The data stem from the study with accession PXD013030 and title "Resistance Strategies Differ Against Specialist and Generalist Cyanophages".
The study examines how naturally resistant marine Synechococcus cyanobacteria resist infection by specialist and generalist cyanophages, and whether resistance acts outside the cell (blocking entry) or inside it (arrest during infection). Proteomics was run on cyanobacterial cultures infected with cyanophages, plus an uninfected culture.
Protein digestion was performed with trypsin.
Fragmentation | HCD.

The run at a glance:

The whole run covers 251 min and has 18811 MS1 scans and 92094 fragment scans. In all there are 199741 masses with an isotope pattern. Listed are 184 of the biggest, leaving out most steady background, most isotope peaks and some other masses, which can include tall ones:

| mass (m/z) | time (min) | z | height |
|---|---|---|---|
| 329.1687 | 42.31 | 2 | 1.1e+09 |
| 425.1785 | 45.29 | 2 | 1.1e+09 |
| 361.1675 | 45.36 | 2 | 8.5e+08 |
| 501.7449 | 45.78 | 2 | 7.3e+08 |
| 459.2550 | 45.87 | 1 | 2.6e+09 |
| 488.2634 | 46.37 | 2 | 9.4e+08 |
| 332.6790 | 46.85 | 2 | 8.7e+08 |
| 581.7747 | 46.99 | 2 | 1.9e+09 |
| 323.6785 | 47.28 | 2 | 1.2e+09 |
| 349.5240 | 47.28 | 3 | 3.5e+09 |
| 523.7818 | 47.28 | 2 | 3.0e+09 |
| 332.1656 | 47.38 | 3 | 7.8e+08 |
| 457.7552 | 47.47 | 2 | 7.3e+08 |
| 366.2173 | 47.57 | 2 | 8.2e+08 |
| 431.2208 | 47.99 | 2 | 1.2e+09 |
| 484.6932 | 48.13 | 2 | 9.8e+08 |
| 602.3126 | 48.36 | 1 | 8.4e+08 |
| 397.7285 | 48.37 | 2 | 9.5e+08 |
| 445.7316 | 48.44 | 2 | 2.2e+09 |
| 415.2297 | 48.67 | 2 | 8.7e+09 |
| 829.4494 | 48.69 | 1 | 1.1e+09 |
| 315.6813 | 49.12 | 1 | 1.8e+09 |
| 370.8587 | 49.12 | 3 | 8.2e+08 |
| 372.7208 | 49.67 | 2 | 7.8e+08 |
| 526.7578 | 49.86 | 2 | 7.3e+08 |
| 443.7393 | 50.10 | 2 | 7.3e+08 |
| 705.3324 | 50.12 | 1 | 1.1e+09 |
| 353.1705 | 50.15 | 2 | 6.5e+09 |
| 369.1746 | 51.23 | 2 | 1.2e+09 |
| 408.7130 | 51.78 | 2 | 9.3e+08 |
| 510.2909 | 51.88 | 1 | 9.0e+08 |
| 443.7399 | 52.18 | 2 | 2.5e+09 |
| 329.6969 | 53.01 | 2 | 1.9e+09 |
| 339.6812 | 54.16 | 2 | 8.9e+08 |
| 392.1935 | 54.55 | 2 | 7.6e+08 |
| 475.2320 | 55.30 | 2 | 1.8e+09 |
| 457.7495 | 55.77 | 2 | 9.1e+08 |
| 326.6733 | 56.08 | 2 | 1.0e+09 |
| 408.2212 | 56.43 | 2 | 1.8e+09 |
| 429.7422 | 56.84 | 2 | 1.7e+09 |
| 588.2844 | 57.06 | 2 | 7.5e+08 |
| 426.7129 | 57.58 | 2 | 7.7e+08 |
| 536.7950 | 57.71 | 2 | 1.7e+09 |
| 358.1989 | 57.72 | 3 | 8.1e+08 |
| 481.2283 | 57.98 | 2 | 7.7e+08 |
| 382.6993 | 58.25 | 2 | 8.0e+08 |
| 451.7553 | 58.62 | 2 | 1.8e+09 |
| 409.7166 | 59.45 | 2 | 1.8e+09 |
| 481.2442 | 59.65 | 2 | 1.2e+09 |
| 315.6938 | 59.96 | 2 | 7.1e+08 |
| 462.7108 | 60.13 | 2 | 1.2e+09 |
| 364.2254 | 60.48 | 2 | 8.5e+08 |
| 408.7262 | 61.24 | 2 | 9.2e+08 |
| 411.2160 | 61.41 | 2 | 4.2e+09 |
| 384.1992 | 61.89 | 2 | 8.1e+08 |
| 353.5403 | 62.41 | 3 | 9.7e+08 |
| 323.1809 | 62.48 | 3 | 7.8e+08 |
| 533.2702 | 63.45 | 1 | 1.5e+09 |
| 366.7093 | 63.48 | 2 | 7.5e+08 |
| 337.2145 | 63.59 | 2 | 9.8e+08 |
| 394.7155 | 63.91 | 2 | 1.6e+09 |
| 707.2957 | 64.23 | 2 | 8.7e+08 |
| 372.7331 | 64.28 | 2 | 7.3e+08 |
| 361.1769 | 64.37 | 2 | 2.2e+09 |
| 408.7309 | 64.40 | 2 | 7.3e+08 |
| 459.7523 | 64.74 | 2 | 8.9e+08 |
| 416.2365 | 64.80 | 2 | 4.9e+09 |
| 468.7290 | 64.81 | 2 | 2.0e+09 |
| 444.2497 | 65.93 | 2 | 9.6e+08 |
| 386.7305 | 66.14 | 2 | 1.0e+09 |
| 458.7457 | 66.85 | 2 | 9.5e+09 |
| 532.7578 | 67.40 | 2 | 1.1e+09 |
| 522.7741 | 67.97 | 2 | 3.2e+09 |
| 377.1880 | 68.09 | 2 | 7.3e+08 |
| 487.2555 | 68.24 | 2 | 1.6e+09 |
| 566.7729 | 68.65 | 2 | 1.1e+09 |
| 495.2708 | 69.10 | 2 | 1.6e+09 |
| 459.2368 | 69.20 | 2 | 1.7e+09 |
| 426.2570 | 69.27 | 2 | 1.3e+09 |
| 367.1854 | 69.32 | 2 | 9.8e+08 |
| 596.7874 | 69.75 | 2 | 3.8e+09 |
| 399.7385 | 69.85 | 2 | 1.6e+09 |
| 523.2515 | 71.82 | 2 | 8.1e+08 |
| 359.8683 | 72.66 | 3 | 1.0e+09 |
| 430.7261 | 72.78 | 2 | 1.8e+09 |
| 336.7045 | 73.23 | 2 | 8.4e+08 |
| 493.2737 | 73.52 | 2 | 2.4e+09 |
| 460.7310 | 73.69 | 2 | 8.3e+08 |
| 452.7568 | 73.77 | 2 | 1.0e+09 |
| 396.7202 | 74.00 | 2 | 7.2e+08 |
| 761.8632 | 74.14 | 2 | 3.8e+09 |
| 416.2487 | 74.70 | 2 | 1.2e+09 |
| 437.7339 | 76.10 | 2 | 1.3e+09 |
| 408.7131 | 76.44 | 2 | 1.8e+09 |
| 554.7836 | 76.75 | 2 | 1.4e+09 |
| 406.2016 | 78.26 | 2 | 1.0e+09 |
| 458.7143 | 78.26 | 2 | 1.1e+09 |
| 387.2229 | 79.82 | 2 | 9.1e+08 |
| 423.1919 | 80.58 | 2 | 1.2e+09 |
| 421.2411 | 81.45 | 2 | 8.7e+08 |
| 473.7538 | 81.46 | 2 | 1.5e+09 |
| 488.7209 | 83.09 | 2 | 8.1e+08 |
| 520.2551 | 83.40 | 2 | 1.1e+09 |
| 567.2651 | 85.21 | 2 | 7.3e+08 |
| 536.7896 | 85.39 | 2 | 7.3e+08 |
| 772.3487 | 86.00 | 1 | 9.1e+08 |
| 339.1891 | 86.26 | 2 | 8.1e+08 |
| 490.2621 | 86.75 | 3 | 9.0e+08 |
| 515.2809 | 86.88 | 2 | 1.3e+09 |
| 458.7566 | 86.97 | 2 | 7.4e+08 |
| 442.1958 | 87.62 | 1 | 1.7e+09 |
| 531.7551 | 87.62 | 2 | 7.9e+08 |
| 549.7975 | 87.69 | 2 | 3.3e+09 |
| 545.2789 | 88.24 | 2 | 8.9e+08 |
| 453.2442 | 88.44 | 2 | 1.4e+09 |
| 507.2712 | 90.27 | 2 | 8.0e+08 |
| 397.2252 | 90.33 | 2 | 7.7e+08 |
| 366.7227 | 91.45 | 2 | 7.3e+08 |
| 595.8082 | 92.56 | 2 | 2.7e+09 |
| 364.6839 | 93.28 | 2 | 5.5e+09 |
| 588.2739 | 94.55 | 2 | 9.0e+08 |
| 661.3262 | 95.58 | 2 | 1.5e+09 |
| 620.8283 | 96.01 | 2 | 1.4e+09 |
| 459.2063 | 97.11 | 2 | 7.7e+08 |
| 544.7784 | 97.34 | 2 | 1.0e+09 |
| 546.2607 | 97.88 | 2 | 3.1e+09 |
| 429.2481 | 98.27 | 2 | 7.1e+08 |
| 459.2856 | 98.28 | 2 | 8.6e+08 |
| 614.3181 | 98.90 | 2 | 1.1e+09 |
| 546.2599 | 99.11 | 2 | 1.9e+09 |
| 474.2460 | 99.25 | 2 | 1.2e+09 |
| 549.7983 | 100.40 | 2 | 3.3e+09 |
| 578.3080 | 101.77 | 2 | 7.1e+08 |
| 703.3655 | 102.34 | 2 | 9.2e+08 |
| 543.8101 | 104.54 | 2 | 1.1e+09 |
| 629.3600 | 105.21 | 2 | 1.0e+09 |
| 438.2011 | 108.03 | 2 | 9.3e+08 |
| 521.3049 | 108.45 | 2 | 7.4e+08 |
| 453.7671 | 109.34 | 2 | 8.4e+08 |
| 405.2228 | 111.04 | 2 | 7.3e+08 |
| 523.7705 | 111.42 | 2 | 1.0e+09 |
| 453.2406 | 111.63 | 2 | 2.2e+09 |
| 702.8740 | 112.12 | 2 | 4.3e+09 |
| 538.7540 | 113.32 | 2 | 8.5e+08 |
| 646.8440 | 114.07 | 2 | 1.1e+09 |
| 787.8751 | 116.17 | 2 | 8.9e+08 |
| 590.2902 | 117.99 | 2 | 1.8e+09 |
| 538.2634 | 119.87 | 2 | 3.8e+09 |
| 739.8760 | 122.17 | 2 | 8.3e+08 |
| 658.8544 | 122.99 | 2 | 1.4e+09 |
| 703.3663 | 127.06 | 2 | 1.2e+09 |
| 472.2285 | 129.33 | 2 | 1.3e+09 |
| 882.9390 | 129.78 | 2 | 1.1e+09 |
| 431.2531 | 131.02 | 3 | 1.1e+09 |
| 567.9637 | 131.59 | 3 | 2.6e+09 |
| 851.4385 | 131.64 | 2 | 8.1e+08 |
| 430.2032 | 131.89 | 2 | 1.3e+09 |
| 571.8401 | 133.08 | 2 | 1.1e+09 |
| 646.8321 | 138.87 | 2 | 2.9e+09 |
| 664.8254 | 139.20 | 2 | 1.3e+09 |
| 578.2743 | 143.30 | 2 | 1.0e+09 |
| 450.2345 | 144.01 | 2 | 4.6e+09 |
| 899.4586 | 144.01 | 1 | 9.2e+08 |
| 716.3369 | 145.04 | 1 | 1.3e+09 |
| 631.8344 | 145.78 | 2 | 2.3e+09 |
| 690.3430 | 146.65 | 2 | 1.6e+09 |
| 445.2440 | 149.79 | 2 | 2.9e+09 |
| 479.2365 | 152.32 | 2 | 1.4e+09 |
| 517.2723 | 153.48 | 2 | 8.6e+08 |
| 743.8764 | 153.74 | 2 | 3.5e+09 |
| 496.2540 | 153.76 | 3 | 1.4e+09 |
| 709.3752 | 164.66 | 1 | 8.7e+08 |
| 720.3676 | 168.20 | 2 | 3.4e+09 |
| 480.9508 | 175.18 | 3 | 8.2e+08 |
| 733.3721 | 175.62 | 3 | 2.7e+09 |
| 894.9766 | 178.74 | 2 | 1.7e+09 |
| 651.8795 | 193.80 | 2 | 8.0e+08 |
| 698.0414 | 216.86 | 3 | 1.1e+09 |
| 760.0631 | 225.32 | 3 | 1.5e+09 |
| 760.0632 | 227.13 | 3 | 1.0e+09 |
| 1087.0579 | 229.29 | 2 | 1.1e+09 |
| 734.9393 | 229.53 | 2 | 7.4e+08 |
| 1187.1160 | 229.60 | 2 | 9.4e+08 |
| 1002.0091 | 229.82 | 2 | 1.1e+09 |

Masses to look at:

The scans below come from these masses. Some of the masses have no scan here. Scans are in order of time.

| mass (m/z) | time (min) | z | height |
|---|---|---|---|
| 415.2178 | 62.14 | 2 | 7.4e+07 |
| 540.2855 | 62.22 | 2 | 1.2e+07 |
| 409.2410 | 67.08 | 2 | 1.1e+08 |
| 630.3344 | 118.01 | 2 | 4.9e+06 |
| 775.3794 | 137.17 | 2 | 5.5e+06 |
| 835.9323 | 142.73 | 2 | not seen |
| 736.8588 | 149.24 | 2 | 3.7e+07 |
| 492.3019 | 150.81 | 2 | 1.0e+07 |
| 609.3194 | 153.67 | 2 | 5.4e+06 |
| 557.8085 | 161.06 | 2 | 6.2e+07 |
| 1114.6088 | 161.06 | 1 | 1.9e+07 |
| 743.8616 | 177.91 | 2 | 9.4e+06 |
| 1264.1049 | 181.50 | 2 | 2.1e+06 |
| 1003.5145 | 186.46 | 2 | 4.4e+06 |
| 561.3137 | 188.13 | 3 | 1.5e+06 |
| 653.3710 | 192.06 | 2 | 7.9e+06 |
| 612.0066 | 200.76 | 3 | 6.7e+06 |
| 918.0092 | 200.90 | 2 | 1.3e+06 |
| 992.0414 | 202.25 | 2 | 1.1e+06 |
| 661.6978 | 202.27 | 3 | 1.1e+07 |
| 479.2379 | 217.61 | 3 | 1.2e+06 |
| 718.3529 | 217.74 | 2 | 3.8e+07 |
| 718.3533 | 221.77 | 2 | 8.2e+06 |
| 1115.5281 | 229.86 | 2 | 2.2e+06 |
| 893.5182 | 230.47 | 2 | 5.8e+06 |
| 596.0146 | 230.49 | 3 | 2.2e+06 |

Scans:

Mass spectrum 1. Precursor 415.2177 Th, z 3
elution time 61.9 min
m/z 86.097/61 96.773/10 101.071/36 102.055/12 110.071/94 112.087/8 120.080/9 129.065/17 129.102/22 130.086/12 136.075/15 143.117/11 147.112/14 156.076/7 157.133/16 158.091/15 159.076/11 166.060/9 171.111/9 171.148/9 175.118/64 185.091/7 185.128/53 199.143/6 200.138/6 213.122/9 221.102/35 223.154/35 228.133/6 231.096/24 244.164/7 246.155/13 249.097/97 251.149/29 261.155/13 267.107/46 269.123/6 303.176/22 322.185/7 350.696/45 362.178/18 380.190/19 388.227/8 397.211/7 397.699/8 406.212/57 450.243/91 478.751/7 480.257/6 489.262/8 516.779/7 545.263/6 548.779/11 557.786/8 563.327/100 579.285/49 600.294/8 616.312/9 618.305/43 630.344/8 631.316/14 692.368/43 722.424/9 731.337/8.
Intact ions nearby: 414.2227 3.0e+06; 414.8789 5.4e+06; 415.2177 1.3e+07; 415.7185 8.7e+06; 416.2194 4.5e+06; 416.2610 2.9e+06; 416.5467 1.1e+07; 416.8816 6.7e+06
What it could be: unidentified

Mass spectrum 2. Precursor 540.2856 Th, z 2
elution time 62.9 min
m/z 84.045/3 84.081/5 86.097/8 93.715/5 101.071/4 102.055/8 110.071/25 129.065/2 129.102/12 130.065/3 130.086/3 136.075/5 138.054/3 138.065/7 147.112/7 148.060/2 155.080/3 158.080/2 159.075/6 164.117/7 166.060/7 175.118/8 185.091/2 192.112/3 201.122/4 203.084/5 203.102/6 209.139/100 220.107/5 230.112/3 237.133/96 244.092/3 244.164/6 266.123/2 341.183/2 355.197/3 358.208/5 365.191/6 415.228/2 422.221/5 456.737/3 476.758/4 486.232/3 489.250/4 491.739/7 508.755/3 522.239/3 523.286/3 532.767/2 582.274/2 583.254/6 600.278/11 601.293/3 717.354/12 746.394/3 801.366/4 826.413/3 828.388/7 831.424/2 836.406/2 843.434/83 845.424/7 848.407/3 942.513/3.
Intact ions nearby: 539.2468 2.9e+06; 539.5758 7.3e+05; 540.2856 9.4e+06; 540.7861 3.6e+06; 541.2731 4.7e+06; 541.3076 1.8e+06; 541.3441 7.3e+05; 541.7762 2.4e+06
What it could be:
* HVPGTVMNPK	99%
Assignments:
mz,ion
84.081,imm. K-NH3
110.071,imm. H
129.102,y(1)-H2O
130.086,y(1)-NH3
147.112,y(1)
155.080,internal PG
159.075,internal GT
201.122,internal TV
209.139,a(2)
237.133,b(2)
244.164,y(2)
341.183,y(3)-NH3
355.197,internal VPGT
358.208,y(3)
422.221,y(8)^2
489.250,y(4)
600.278,internal PGTVMN
746.394,y(7)
826.413,y(8)-NH3
836.406,b(8)
843.434,y(8)
942.513,y(9)

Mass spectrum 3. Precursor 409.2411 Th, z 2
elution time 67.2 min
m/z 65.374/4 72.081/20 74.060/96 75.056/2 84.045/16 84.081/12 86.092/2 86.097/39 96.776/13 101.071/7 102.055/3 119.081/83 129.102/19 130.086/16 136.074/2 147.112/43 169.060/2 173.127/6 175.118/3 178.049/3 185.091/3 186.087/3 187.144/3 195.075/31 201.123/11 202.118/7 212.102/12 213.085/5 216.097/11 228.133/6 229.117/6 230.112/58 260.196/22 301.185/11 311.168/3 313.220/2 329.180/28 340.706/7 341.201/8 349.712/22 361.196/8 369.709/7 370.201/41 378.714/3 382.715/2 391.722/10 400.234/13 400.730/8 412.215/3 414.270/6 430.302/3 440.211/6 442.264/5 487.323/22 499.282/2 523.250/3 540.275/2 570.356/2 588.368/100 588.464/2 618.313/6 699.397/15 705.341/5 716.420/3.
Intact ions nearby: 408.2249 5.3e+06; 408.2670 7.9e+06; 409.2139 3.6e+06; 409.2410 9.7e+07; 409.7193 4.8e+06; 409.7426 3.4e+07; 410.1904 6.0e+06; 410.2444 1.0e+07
What it could be:
* TQTGGLLK	65%
* TQTGGILK	35%
Assignments (top candidate):
mz,ion
74.060,a(1)
84.045,imm. Q-NH3
84.081,imm. K-NH3
86.097,imm. L/I
101.071,imm. Q
129.102,y(1)-H2O
130.086,y(1)-NH3
147.112,y(1)
202.118,a(2)
212.102,b(2)-H2O
213.085,b(2)-NH3
216.097,internal TGG
228.133,internal GGL
230.112,b(2)
260.196,y(2)
329.180,internal TGGL
349.712,y(7)-H2O^2
400.234,prec-H2O^2
400.730,prec-NH3^2
430.302,y(4)
487.323,y(5)
540.275,b(6)-H2O
570.356,y(6)-H2O
588.368,y(6)
699.397,y(7)-NH3
716.420,y(7)

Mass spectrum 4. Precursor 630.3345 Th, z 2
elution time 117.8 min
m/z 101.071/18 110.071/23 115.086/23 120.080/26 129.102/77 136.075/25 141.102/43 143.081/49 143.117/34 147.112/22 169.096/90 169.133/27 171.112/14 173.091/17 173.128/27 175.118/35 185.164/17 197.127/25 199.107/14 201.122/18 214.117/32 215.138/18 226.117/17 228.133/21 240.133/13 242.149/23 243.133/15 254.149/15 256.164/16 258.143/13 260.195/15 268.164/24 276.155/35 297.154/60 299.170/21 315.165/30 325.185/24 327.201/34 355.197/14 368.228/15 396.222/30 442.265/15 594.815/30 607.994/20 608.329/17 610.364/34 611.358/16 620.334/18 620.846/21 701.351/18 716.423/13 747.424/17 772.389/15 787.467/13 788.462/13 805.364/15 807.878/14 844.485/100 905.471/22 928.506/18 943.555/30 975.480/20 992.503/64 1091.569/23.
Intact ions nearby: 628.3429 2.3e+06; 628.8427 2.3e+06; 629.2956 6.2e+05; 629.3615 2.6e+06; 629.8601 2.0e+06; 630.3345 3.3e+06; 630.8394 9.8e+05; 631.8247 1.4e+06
What it could be:
* APVSGAAM(+15.99)GLIKE	70%
Assignments:
mz,ion
141.102,a(2)
169.096,b(2)
258.143,y(2)-H2O
268.164,b(3)
276.155,y(2)
315.165,internal VSGA
327.201,a(4)
355.197,b(4)
594.815,y(12)^2
905.471,y(9)
928.506,y(10)-CH4SO
975.480,y(10)-NH3
992.503,y(10)
1091.569,y(11)

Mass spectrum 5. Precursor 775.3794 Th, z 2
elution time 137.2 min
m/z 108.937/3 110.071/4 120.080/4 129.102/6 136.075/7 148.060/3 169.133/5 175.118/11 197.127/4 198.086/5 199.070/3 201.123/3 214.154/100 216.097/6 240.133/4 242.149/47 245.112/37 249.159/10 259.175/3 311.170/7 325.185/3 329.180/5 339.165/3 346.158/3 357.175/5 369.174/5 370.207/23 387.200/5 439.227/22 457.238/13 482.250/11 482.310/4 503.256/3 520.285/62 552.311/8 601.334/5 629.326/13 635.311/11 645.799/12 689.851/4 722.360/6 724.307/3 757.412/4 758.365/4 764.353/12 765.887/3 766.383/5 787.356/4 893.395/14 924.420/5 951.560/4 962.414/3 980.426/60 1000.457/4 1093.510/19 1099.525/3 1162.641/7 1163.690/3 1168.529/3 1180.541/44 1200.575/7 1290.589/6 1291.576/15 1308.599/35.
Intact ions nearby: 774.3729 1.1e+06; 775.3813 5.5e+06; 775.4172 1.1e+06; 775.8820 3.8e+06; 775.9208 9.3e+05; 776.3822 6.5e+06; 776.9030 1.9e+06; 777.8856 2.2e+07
What it could be:
* (+57.02)-ALQSLSEEDPTFR	70%
Assignments:
mz,ion
120.080,imm. F
175.118,y(1)
198.086,internal QS-H2O
201.123,internal SL
214.154,a(2)
216.097,internal QS
242.149,b(2)
311.170,internal LQS-H2O
329.180,internal LQS
370.207,b(3)
439.227,b(4)-H2O
457.238,b(4)
503.256,y(4)-NH3
520.285,y(4)
552.311,b(5)-H2O
635.311,y(5)
645.799,y(11)-H2O^2
764.353,y(6)
893.395,y(7)
962.414,y(8)-H2O
980.426,y(8)
1093.510,y(9)
1180.541,y(10)
1290.589,y(11)-H2O
1291.576,y(11)-NH3
1308.599,y(11)

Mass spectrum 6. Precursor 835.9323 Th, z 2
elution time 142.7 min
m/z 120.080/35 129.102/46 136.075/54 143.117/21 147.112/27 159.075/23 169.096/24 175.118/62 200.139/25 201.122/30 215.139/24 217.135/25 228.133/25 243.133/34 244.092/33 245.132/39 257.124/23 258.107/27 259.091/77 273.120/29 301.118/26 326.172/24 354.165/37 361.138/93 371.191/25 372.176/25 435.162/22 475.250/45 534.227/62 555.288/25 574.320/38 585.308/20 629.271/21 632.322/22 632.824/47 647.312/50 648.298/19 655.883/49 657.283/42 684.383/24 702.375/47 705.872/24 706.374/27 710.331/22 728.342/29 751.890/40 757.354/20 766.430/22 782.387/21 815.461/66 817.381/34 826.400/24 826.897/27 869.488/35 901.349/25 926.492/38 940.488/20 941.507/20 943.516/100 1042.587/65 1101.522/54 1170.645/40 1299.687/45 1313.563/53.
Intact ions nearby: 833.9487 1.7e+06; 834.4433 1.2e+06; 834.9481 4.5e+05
What it could be:
* EEIEQVQLQVEQAK	99%
Assignments:
mz,ion
129.102,y(1)-H2O
147.112,y(1)
200.139,y(2)-H2O
201.122,y(2)-NH3
259.091,b(2)
354.165,b(3)-H2O
371.191,internal IEQ
372.176,b(3)
475.250,y(4)
574.320,y(5)
629.271,b(5)
702.375,y(6)
710.331,b(6)-H2O
728.342,b(6)
815.461,y(7)
926.492,y(8)-NH3
943.516,y(8)
1042.587,y(9)
1170.645,y(10)
1299.687,y(11)

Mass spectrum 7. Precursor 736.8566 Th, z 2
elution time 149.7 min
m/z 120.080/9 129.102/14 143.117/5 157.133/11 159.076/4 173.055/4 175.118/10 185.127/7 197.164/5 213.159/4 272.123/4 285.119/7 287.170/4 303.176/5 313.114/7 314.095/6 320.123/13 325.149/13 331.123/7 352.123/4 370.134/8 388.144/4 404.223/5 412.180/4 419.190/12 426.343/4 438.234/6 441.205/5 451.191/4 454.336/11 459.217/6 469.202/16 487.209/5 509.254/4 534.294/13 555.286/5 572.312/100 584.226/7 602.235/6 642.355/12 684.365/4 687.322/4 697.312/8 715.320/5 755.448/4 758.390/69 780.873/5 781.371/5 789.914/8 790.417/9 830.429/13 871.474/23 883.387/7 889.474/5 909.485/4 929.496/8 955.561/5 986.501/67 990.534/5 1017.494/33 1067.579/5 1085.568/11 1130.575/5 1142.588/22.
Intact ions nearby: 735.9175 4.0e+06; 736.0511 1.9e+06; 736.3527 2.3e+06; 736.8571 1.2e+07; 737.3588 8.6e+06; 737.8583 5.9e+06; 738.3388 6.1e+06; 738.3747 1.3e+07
What it could be:
* GDGTGVDIWPATQR	99%
Assignments:
mz,ion
159.076,internal GT
173.055,b(2)
175.118,y(1)
272.123,internal GVD
303.176,y(2)
313.114,b(4)-H2O
331.123,b(4)
370.134,b(5)-H2O
388.144,b(5)
404.223,y(3)
459.217,a(6)
469.202,b(6)-H2O
487.209,b(6)
555.286,y(5)-NH3
572.312,y(5)
584.226,b(7)-H2O
602.235,b(7)
687.322,a(8)
697.312,b(8)-H2O
715.320,b(8)
758.390,y(6)
871.474,y(7)
883.387,b(9)-H2O
986.501,y(8)
1085.568,y(9)
1142.588,y(10)

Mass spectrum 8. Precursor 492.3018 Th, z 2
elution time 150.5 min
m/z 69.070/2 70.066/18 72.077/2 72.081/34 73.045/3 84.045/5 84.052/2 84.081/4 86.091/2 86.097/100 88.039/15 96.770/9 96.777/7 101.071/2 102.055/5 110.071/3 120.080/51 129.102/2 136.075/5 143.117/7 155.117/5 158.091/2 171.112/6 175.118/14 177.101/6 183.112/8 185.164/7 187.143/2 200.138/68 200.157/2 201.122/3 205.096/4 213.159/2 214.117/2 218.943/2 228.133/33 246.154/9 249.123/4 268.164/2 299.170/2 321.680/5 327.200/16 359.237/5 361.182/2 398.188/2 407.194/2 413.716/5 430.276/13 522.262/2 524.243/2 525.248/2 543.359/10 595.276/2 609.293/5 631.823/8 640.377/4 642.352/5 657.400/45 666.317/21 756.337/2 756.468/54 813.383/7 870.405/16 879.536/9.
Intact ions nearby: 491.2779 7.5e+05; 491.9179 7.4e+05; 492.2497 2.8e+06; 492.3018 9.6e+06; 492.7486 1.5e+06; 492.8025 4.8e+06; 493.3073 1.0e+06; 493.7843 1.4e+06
What it could be:
* NLVNLAIAR	99%
Assignments:
mz,ion
72.081,imm. V
86.097,imm. L/I
158.091,y(1)-NH3
175.118,y(1)
185.164,internal LV-CO
200.138,a(2)
213.159,internal LV
214.117,internal VN
228.133,b(2)
246.154,y(2)
299.170,internal NLA
327.200,b(3)
359.237,y(3)
430.276,y(4)
543.359,y(5)
640.377,y(6)-NH3
657.400,y(6)
756.468,y(7)

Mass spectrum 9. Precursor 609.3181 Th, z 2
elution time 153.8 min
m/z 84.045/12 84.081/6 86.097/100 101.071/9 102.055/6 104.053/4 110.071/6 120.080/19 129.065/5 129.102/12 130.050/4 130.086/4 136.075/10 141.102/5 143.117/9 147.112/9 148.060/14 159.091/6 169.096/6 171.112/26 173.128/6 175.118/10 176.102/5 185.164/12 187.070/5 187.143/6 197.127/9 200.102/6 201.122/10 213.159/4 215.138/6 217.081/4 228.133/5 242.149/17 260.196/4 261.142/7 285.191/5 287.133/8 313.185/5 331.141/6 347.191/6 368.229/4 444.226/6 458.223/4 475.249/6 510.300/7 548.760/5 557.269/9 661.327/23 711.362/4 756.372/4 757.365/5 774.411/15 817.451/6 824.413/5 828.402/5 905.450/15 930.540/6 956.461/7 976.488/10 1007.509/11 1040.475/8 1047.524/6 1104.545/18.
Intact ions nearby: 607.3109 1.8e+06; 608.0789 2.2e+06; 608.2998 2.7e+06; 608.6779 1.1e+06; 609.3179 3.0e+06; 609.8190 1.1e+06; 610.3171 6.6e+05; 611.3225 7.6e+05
What it could be:
* IGAAMIWQAEK	99%
Assignments:
mz,ion
84.045,imm. E-H2O
84.081,imm. K-NH3
86.097,imm. L/I
101.071,imm. Q
102.055,imm. E
104.053,imm. M
129.065,internal GA
129.102,y(1)-H2O
130.086,y(1)-NH3
143.117,a(2)
147.112,y(1)
159.091,imm. W
171.112,b(2)
200.102,internal QA
242.149,b(3)
285.191,a(4)
313.185,b(4)
331.141,internal GAAM
347.191,y(3)
444.226,b(5)
458.223,y(4)-NH3
475.249,y(4)
661.327,y(5)
774.411,y(6)
905.450,y(7)
976.488,y(8)
1047.524,y(9)
1104.545,y(10)

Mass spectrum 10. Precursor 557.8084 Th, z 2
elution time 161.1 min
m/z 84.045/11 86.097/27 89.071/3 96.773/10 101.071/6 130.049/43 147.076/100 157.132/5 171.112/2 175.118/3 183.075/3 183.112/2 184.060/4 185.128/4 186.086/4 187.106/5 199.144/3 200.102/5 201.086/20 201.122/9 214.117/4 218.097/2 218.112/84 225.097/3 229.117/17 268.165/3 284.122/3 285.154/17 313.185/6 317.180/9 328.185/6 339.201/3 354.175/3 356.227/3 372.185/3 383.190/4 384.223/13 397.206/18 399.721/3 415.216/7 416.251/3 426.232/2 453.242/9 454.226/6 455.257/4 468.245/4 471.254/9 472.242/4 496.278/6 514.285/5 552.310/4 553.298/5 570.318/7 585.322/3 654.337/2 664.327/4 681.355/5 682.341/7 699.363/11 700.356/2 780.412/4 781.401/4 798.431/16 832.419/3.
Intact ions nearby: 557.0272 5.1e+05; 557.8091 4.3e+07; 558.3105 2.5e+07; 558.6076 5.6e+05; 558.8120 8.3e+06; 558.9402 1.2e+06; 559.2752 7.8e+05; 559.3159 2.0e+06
What it could be:
* LDVSVANVVAQ	99%
Assignments:
mz,ion
84.045,imm. Q-NH3
86.097,imm. L/I
101.071,imm. Q
130.049,y(1)-NH3
147.076,y(1)
171.112,internal VA
186.086,internal AN
187.106,internal VS
199.144,internal VV
200.102,y(2)-H2O
201.086,y(2)-NH3
201.122,a(2)
214.117,internal NV
218.112,y(2)
229.117,b(2)
285.154,internal VAN
313.185,internal NVV
317.180,y(3)
328.185,b(3)
372.185,internal SVAN
384.223,internal VANV
397.206,b(4)-H2O
415.216,b(4)
416.251,y(4)
496.278,b(5)-H2O
514.285,b(5)
585.322,b(6)
681.355,b(7)-H2O
682.341,b(7)-NH3
699.363,b(7)
781.401,b(8)-NH3
798.431,b(8)

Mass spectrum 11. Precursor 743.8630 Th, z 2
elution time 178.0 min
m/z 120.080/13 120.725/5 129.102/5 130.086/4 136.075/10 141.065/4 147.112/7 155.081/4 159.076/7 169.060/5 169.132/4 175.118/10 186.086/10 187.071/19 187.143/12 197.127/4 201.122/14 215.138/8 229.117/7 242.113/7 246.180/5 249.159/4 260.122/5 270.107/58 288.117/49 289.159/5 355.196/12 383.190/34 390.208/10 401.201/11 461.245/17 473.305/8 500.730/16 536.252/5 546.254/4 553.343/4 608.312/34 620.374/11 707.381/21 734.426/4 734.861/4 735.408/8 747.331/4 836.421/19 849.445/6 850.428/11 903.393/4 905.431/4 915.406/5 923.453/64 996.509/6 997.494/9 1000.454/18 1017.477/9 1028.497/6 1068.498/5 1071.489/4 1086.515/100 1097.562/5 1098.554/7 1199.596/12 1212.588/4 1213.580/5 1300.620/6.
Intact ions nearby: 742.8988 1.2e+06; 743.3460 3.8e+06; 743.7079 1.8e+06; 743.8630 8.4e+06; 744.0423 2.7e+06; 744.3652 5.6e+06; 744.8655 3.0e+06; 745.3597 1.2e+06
What it could be:
* DATIYSEVFATNR	99%
Assignments:
mz,ion
120.080,imm. F
136.075,imm. Y
159.076,a(2)
169.060,b(2)-H2O
175.118,y(1)
187.071,b(2)
187.143,internal TI-CO
197.127,internal TI-H2O
201.122,internal EV-CO
215.138,internal TI
229.117,internal EV
260.122,a(3)
270.107,b(3)-H2O
288.117,b(3)
289.159,y(2)
383.190,b(4)-H2O
390.208,y(3)
401.201,b(4)
461.245,y(4)
546.254,b(5)-H2O
608.312,y(5)
707.381,y(6)
836.421,y(7)
923.453,y(8)
1068.498,y(9)-H2O
1086.515,y(9)
1199.596,y(10)

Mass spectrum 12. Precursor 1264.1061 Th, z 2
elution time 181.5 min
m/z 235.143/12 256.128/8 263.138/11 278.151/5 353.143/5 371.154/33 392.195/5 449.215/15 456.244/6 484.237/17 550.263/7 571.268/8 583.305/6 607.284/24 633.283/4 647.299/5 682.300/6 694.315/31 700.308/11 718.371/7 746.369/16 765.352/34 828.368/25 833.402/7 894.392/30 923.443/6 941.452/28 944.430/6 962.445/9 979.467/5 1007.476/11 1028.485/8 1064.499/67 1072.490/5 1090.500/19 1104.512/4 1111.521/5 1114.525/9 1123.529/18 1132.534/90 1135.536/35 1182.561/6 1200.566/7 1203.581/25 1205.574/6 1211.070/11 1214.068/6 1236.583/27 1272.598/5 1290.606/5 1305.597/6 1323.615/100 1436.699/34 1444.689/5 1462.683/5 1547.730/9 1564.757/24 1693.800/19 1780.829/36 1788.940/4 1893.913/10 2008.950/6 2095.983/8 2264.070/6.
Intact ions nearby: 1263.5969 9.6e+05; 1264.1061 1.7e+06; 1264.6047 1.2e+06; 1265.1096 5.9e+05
What it could be:
* VYPSADLSEQISTAGLEASGTGNMK isolated at M+1	99%
Assignments:
mz,ion
235.143,a(2)
256.128,internal PSA
263.138,b(2)
278.151,y(2)
371.154,internal PSAD
392.195,y(3)
449.215,y(4)
484.237,internal PSADL
550.263,y(5)
571.268,internal PSADLS
607.284,y(6)
633.283,b(6)
694.315,y(7)
718.371,a(7)
746.369,b(7)
765.352,y(8)
833.402,b(8)
894.392,y(9)
944.430,b(9)-H2O
962.445,b(9)
1007.476,y(10)
1064.499,y(11)
1072.490,b(10)-H2O
1090.500,b(10)
1123.529,y(23)-H2O^2
1132.534,y(23)^2
1135.536,y(12)
1203.581,b(11)
1214.068,y(24)^2
1236.583,y(13)
1272.598,b(12)-H2O
1290.606,b(12)
1305.597,y(14)-H2O
1323.615,y(14)
1436.699,y(15)
1444.689,b(14)-H2O
1547.730,y(16)-NH3
1564.757,y(16)
1693.800,y(17)
1780.829,y(18)
1893.913,y(19)
2008.950,y(20)
2264.070,y(23)

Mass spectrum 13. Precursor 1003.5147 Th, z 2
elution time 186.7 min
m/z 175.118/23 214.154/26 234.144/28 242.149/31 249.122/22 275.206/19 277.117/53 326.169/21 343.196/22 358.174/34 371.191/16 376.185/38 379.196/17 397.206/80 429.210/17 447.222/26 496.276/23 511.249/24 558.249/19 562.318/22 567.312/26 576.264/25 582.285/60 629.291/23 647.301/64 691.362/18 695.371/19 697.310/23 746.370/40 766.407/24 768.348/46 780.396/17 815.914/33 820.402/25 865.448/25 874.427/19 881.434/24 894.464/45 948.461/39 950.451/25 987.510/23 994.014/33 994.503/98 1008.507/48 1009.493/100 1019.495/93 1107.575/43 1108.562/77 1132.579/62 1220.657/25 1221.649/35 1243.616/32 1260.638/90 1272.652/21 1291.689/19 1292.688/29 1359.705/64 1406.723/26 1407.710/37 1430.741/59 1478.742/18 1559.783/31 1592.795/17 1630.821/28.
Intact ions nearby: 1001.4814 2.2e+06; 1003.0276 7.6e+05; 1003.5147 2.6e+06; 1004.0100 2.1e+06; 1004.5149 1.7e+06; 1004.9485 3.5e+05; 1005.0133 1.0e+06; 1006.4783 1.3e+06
What it could be:
* EFVAEAVQLAQEETGEKK	90%
Assignments:
mz,ion
214.154,internal QL-CO
242.149,internal QL
249.122,a(2)
275.206,y(2)
277.117,b(2)
358.174,b(3)-H2O
371.191,internal VAEA
376.185,b(3)
429.210,b(4)-H2O
447.222,b(4)
558.249,b(5)-H2O
562.318,y(5)
576.264,b(5)
629.291,b(6)-H2O
647.301,b(6)
691.362,y(6)
746.370,b(7)
780.396,y(14)^2
815.914,y(15)^2
820.402,y(7)
865.448,y(16)^2
874.427,b(8)
948.461,y(8)
987.510,b(9)
994.503,prec-H2O^2
1019.495,y(9)
1132.579,y(10)
1243.616,y(11)-NH3
1260.638,y(11)
1359.705,y(12)
1430.741,y(13)
1559.783,y(14)
1630.821,y(15)

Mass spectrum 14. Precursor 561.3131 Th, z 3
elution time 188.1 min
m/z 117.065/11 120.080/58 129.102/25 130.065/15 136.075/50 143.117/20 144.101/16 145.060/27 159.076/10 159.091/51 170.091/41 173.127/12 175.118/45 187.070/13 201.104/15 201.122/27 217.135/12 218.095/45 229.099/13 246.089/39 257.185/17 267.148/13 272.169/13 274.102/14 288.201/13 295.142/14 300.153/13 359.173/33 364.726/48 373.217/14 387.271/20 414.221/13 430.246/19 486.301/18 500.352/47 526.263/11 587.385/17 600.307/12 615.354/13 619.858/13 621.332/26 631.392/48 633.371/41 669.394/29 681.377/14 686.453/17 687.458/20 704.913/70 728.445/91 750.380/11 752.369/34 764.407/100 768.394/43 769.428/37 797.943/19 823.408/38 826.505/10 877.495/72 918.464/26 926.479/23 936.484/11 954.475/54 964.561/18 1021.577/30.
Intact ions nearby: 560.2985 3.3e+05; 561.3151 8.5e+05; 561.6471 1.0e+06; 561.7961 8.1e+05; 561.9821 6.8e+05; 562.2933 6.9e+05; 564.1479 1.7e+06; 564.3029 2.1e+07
What it could be:
* SGEAVRPAWPMIVLR	99%
Assignments:
mz,ion
117.065,a(2)
145.060,b(2)
159.076,internal GE-CO
159.091,imm. W
175.118,y(1)
187.070,internal GE
201.104,internal PM-CO
229.099,internal PM
274.102,b(3)
288.201,y(2)
300.153,internal EAV
364.726,y(6)^2
387.271,y(3)
500.352,y(4)
526.263,b(10)^2
600.307,b(6)
619.858,y(10)^2
631.392,y(5)
669.394,y(11)^2
704.913,y(12)^2
728.445,y(6)
750.380,b(8)-H2O
768.394,b(8)
769.428,y(13)^2
797.943,y(14)^2
926.479,a(9)
954.475,b(9)

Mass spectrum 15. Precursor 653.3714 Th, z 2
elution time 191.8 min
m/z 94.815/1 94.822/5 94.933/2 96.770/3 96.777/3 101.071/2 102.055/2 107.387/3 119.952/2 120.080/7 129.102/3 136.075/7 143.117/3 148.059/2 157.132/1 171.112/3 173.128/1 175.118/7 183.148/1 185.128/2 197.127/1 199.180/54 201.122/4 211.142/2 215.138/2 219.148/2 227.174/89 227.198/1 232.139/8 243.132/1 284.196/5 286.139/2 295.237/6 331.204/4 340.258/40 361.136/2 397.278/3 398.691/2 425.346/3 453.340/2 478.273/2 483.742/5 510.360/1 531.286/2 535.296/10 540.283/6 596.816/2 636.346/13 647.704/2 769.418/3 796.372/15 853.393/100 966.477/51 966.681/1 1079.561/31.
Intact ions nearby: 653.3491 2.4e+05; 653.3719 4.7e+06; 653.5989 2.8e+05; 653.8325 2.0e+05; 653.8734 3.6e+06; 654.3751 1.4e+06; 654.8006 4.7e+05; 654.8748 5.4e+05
What it could be:
* LLLLGC(+57.02)TGFVGR	99%
Assignments:
mz,ion
120.080,imm. F
143.117,internal LG-CO
171.112,internal LG
175.118,y(1)
199.180,a(2)
227.174,b(2)
232.139,y(2)
284.196,internal LLG
331.204,y(3)
340.258,b(3)
397.278,internal LLLG
398.691,y(7)^2
425.346,a(4)
453.340,b(4)
478.273,y(4)
483.742,y(9)^2
510.360,b(5)
535.296,y(5)
540.283,y(10)^2
636.346,y(6)
796.372,y(7)
853.393,y(8)
966.477,y(9)
1079.561,y(10)

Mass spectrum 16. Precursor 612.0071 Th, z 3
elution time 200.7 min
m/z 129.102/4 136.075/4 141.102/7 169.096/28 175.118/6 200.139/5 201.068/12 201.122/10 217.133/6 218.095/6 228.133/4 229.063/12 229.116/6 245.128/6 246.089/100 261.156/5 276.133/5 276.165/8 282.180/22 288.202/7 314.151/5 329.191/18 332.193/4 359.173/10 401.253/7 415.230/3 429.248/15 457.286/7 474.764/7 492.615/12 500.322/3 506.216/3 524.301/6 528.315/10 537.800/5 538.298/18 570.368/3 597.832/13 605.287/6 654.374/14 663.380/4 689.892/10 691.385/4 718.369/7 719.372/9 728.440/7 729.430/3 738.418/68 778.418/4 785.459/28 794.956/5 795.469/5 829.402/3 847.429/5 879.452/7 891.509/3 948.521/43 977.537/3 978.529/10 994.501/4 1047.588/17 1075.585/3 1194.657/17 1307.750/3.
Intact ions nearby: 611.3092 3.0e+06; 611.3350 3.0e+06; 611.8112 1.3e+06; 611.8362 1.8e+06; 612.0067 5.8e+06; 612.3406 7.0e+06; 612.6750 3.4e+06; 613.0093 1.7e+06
What it could be:
* MNIPAIFVYGGTIKPGR	99%
Assignments:
mz,ion
136.075,imm. Y
141.102,internal PA-CO
169.096,internal PA
175.118,y(1)
200.139,internal NI-CO
218.095,a(2)
228.133,internal NI
229.063,b(2)-NH3
246.089,b(2)
261.156,internal IF
282.180,internal IPA
329.191,y(3)
332.193,internal AIF
359.173,b(3)
429.248,internal PAIF
457.286,y(4)
474.764,y(9)^2
492.615,y(14)^3
524.301,y(10)^2
528.315,internal PAIFV
570.368,y(5)
597.832,y(11)^2
654.374,y(12)^2
689.892,y(13)^2
728.440,y(7)
738.418,y(14)^2
785.459,y(8)
794.956,y(15)^2
948.521,y(9)
1047.588,y(10)
1194.657,y(11)
1307.750,y(12)

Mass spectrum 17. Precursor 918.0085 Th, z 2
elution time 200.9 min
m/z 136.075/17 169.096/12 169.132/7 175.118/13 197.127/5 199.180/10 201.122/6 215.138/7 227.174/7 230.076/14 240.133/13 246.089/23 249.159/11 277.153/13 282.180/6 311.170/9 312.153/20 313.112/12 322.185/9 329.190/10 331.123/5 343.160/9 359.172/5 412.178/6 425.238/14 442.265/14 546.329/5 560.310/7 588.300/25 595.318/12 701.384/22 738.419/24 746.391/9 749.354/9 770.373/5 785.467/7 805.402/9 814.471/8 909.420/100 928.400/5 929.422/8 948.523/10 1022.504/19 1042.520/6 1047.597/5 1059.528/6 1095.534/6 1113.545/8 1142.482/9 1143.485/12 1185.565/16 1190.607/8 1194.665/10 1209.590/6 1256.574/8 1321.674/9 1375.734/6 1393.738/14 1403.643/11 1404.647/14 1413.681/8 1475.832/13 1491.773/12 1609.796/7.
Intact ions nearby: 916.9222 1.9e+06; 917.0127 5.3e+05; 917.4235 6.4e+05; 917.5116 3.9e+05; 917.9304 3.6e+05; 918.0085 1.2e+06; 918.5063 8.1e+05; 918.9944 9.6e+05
What it could be:
* MNIPAIFVYGGTIKPGR isolated at M+1	99%
Assignments:
mz,ion
136.075,imm. Y
175.118,y(1)
246.089,b(2)
329.190,y(3)
359.172,b(3)
738.419,y(14)^2
785.467,y(8)
948.523,y(9)
1047.597,y(10)
1194.665,y(11)
1475.832,y(14)

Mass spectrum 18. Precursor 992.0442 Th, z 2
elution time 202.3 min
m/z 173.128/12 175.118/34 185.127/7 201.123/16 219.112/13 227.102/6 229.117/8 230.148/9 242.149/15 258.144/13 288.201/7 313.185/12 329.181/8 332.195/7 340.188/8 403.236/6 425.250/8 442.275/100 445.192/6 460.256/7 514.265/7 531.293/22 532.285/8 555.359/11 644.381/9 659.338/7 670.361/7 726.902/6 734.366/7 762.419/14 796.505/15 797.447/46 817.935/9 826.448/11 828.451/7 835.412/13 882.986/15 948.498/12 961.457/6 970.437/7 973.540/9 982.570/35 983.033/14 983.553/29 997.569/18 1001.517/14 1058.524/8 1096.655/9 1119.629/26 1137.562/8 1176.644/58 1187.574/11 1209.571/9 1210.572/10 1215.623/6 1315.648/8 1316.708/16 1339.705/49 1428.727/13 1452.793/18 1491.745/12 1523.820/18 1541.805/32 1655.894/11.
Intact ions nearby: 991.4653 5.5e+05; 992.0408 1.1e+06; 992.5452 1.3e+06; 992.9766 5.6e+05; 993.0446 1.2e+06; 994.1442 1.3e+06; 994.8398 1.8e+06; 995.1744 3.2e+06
What it could be:
* FALQALYGHGEGALIPGIR	99%
Assignments:
mz,ion
175.118,y(1)
185.127,internal AL
219.112,b(2)
242.149,internal LQ
288.201,y(2)
313.185,internal ALQ
332.195,b(3)
425.250,y(4)-NH3
442.275,y(4)
460.256,b(4)
514.265,b(5)-NH3
531.293,b(5)
555.359,y(5)
644.381,b(6)
670.361,y(13)^2
726.902,y(14)^2
762.419,y(15)^2
796.505,y(8)
817.935,y(16)-NH3^2
826.448,y(16)^2
882.986,y(17)^2
982.570,y(10)
983.033,prec-H2O^2
1001.517,b(9)
1058.524,b(10)
1119.629,y(11)
1176.644,y(12)
1187.574,b(11)
1315.648,b(13)
1339.705,y(13)
1428.727,b(14)
1452.793,y(14)
1523.820,y(15)
1541.805,b(15)

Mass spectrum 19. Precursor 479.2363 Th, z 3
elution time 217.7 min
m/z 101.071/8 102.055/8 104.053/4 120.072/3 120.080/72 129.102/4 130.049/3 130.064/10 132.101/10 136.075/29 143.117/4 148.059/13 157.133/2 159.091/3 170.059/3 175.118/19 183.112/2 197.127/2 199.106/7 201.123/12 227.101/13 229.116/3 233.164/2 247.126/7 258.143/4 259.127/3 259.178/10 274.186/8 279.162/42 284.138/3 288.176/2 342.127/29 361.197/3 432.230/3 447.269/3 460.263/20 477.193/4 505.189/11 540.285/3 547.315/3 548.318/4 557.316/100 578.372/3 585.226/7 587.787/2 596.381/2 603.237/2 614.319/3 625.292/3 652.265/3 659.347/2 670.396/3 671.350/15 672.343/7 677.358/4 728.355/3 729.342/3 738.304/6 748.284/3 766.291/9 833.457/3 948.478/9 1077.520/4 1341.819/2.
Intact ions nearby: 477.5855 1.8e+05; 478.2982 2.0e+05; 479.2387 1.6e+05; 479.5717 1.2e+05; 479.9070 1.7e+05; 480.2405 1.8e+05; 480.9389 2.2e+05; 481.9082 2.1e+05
What it could be:
* GGFPQ(+0.98)DYLPWVR	98%
Assignments:
mz,ion
120.080,imm. F
136.075,imm. Y
159.091,imm. W
175.118,y(1)
199.106,internal PQ(+0.98)-CO
227.101,internal PQ(+0.98)
274.186,y(2)
279.162,y(4)^2
284.138,internal PW
342.127,internal PQ(+0.98)D
460.263,y(3)
505.189,internal PQ(+0.98)DY
540.285,y(4)-NH3
557.316,y(4)
585.226,b(6)-H2O
587.787,y(9)^2
603.237,b(6)
670.396,y(5)
738.304,a(7)
748.284,b(7)-H2O
766.291,b(7)
833.457,y(6)
948.478,y(7)
1077.520,y(8)

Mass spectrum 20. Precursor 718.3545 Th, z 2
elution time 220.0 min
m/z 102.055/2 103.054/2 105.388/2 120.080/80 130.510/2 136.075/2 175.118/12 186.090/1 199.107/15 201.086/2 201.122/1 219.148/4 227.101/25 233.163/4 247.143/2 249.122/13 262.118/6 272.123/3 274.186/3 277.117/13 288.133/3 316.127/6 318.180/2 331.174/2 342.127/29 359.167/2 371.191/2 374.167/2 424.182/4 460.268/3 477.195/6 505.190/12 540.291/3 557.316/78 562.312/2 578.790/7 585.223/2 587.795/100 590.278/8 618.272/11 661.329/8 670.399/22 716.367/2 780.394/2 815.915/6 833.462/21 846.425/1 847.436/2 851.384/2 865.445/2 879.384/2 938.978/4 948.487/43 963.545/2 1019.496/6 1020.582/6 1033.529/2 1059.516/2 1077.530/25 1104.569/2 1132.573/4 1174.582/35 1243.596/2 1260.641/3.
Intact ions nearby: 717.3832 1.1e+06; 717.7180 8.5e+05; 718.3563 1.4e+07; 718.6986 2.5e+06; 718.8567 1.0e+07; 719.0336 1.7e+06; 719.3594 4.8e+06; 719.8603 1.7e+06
The same neutral mass as scan 19, in a different charge state, but 2 min later. Recurring here: that scan's y(2), y(3), y(4), y(5), y(6), y(7), y(8) and y(9)^2.
What it could be:
* GGFPQ(+0.98)DYLPWVR	99%
Assignments:
mz,ion
120.080,imm. F
136.075,imm. Y
175.118,y(1)
199.107,internal PQ(+0.98)-CO
227.101,internal PQ(+0.98)
262.118,b(3)
274.186,y(2)
331.174,a(4)
342.127,internal PQ(+0.98)D
359.167,b(4)
374.167,internal FPQ(+0.98)
460.268,y(3)
505.190,internal PQ(+0.98)DY
540.291,y(4)-NH3
557.316,y(4)
578.790,y(9)-H2O^2
585.223,b(6)-H2O
587.795,y(9)^2
618.272,internal PQ(+0.98)DYL
661.329,y(10)^2
670.399,y(5)
833.462,y(6)
851.384,a(8)
879.384,b(8)
948.487,y(7)
1059.516,y(8)-H2O
1077.530,y(8)
1174.582,y(9)

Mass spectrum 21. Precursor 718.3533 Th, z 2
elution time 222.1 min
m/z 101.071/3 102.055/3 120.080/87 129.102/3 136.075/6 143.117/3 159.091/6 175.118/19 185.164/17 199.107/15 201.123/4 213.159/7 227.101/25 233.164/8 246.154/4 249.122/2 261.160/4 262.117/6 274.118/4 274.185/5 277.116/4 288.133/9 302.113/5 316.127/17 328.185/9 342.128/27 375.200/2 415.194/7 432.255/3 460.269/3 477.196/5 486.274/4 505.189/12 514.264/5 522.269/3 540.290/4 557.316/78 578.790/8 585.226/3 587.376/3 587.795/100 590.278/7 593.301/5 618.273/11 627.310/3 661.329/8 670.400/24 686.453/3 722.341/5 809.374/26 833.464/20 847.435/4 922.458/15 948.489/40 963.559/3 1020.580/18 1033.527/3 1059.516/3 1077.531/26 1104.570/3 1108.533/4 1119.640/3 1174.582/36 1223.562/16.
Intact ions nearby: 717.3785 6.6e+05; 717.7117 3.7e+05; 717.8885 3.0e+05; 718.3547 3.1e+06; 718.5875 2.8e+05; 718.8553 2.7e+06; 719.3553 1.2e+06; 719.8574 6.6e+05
Same precursor as scan 20, but 2 min later. The peaks in common include scan 20's y(4), y(5), y(6), y(7), y(8), y(9), y(9)^2 and y(10)^2.
What it could be:
* GGFPQ(+0.98)DYLPWVR	99%
Assignments:
mz,ion
120.080,imm. F
136.075,imm. Y
159.091,imm. W
175.118,y(1)
199.107,internal PQ(+0.98)-CO
227.101,internal PQ(+0.98)
262.117,b(3)
274.185,y(2)
342.128,internal PQ(+0.98)D
460.269,y(3)
505.189,internal PQ(+0.98)DY
540.290,y(4)-NH3
557.316,y(4)
578.790,y(9)-H2O^2
585.226,b(6)-H2O
587.795,y(9)^2
618.273,internal PQ(+0.98)DYL
661.329,y(10)^2
670.400,y(5)
833.464,y(6)
948.489,y(7)
1059.516,y(8)-H2O
1077.531,y(8)
1174.582,y(9)

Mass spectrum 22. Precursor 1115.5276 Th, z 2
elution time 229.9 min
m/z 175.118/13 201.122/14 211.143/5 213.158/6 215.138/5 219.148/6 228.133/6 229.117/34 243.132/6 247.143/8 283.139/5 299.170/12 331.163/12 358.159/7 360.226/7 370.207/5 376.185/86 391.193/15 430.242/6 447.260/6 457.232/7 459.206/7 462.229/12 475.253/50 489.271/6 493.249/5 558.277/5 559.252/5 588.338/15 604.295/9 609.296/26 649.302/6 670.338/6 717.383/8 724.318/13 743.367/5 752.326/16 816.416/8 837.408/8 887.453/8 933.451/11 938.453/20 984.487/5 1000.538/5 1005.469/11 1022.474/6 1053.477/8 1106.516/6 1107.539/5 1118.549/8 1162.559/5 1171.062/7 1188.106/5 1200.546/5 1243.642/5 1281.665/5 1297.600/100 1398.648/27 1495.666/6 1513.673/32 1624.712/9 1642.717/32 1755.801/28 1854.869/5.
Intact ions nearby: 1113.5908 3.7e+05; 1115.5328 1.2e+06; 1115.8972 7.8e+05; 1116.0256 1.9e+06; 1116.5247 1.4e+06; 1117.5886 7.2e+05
What it could be: no peptide assigned

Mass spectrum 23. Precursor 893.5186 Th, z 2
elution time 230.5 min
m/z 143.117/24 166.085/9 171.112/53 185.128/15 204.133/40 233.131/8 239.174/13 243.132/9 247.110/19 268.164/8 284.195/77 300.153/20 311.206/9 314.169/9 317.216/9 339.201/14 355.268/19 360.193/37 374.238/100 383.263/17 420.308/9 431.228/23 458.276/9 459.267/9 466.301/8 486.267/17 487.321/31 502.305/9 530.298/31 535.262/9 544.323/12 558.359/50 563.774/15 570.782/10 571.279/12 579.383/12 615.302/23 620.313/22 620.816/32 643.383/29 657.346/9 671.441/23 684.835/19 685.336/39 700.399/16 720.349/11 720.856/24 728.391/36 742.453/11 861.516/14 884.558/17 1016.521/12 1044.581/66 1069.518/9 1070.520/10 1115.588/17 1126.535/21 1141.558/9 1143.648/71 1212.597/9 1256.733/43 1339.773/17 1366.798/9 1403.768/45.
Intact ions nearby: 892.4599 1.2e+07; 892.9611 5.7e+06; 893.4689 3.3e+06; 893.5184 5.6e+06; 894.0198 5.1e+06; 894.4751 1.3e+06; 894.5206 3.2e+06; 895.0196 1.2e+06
What it could be:
* VALVM(+15.99)IVC(+57.02)NVIAIAVGK	99%
Assignments:
mz,ion
143.117,a(2)
171.112,b(2)
185.128,internal AL
204.133,y(2)
247.110,internal VM(+15.99)
284.195,b(3)
355.268,a(4)
360.193,internal LVM(+15.99)
374.238,y(4)
383.263,b(4)
431.228,internal ALVM(+15.99)
466.301,b(5)-CH4SO
487.321,y(5)
502.305,a(5)
530.298,b(5)
558.359,y(6)
579.383,b(6)-CH4SO
643.383,b(6)
671.441,y(7)
742.453,b(7)
861.516,prec-CH4SO^2
884.558,y(9)
1016.521,b(9)
1044.581,y(10)
1115.588,b(10)
1143.648,y(11)
1256.733,y(12)
1339.773,y(13)-CH4SO
1403.768,y(13)

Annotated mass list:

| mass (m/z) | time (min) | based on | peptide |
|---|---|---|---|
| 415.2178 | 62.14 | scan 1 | unknown |
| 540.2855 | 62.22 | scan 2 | HVPGTVMNPK |
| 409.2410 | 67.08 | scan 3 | TQTGGLLK (I or L uncertain) |
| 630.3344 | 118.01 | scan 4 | APVSGAAM(+15.99)GLIKE (uncertain) |
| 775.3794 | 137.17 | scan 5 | (+57.02)-ALQSLSEEDPTFR (uncertain) |
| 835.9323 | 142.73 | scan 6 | EEIEQVQLQVEQAK |
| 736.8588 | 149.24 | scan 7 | GDGTGVDIWPATQR |
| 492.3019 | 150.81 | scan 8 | NLVNLAIAR |
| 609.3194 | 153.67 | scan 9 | IGAAMIWQAEK |
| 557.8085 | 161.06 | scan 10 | LDVSVANVVAQ |
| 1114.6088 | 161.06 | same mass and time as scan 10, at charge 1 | LDVSVANVVAQ |
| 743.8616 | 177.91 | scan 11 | DATIYSEVFATNR |
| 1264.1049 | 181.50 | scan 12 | VYPSADLSEQISTAGLEASGTGNMK isolated at M+1 |
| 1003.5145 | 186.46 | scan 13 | EFVAEAVQLAQEETGEKK |
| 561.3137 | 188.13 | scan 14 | SGEAVRPAWPMIVLR |
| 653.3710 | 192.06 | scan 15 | LLLLGC(+57.02)TGFVGR |
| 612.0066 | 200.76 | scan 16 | MNIPAIFVYGGTIKPGR |
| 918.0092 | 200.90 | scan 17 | MNIPAIFVYGGTIKPGR isolated at M+1 |
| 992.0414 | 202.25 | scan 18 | FALQALYGHGEGALIPGIR |
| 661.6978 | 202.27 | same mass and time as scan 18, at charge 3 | FALQALYGHGEGALIPGIR |
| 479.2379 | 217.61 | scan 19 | GGFPQ(+0.98)DYLPWVR |
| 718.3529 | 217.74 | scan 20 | GGFPQ(+0.98)DYLPWVR |
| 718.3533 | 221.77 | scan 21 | GGFPQ(+0.98)DYLPWVR |
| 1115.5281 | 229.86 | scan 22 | unknown |
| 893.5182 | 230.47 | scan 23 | VALVM(+15.99)IVC(+57.02)NVIAIAVGK |
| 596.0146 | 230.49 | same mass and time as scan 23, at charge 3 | VALVM(+15.99)IVC(+57.02)NVIAIAVGK |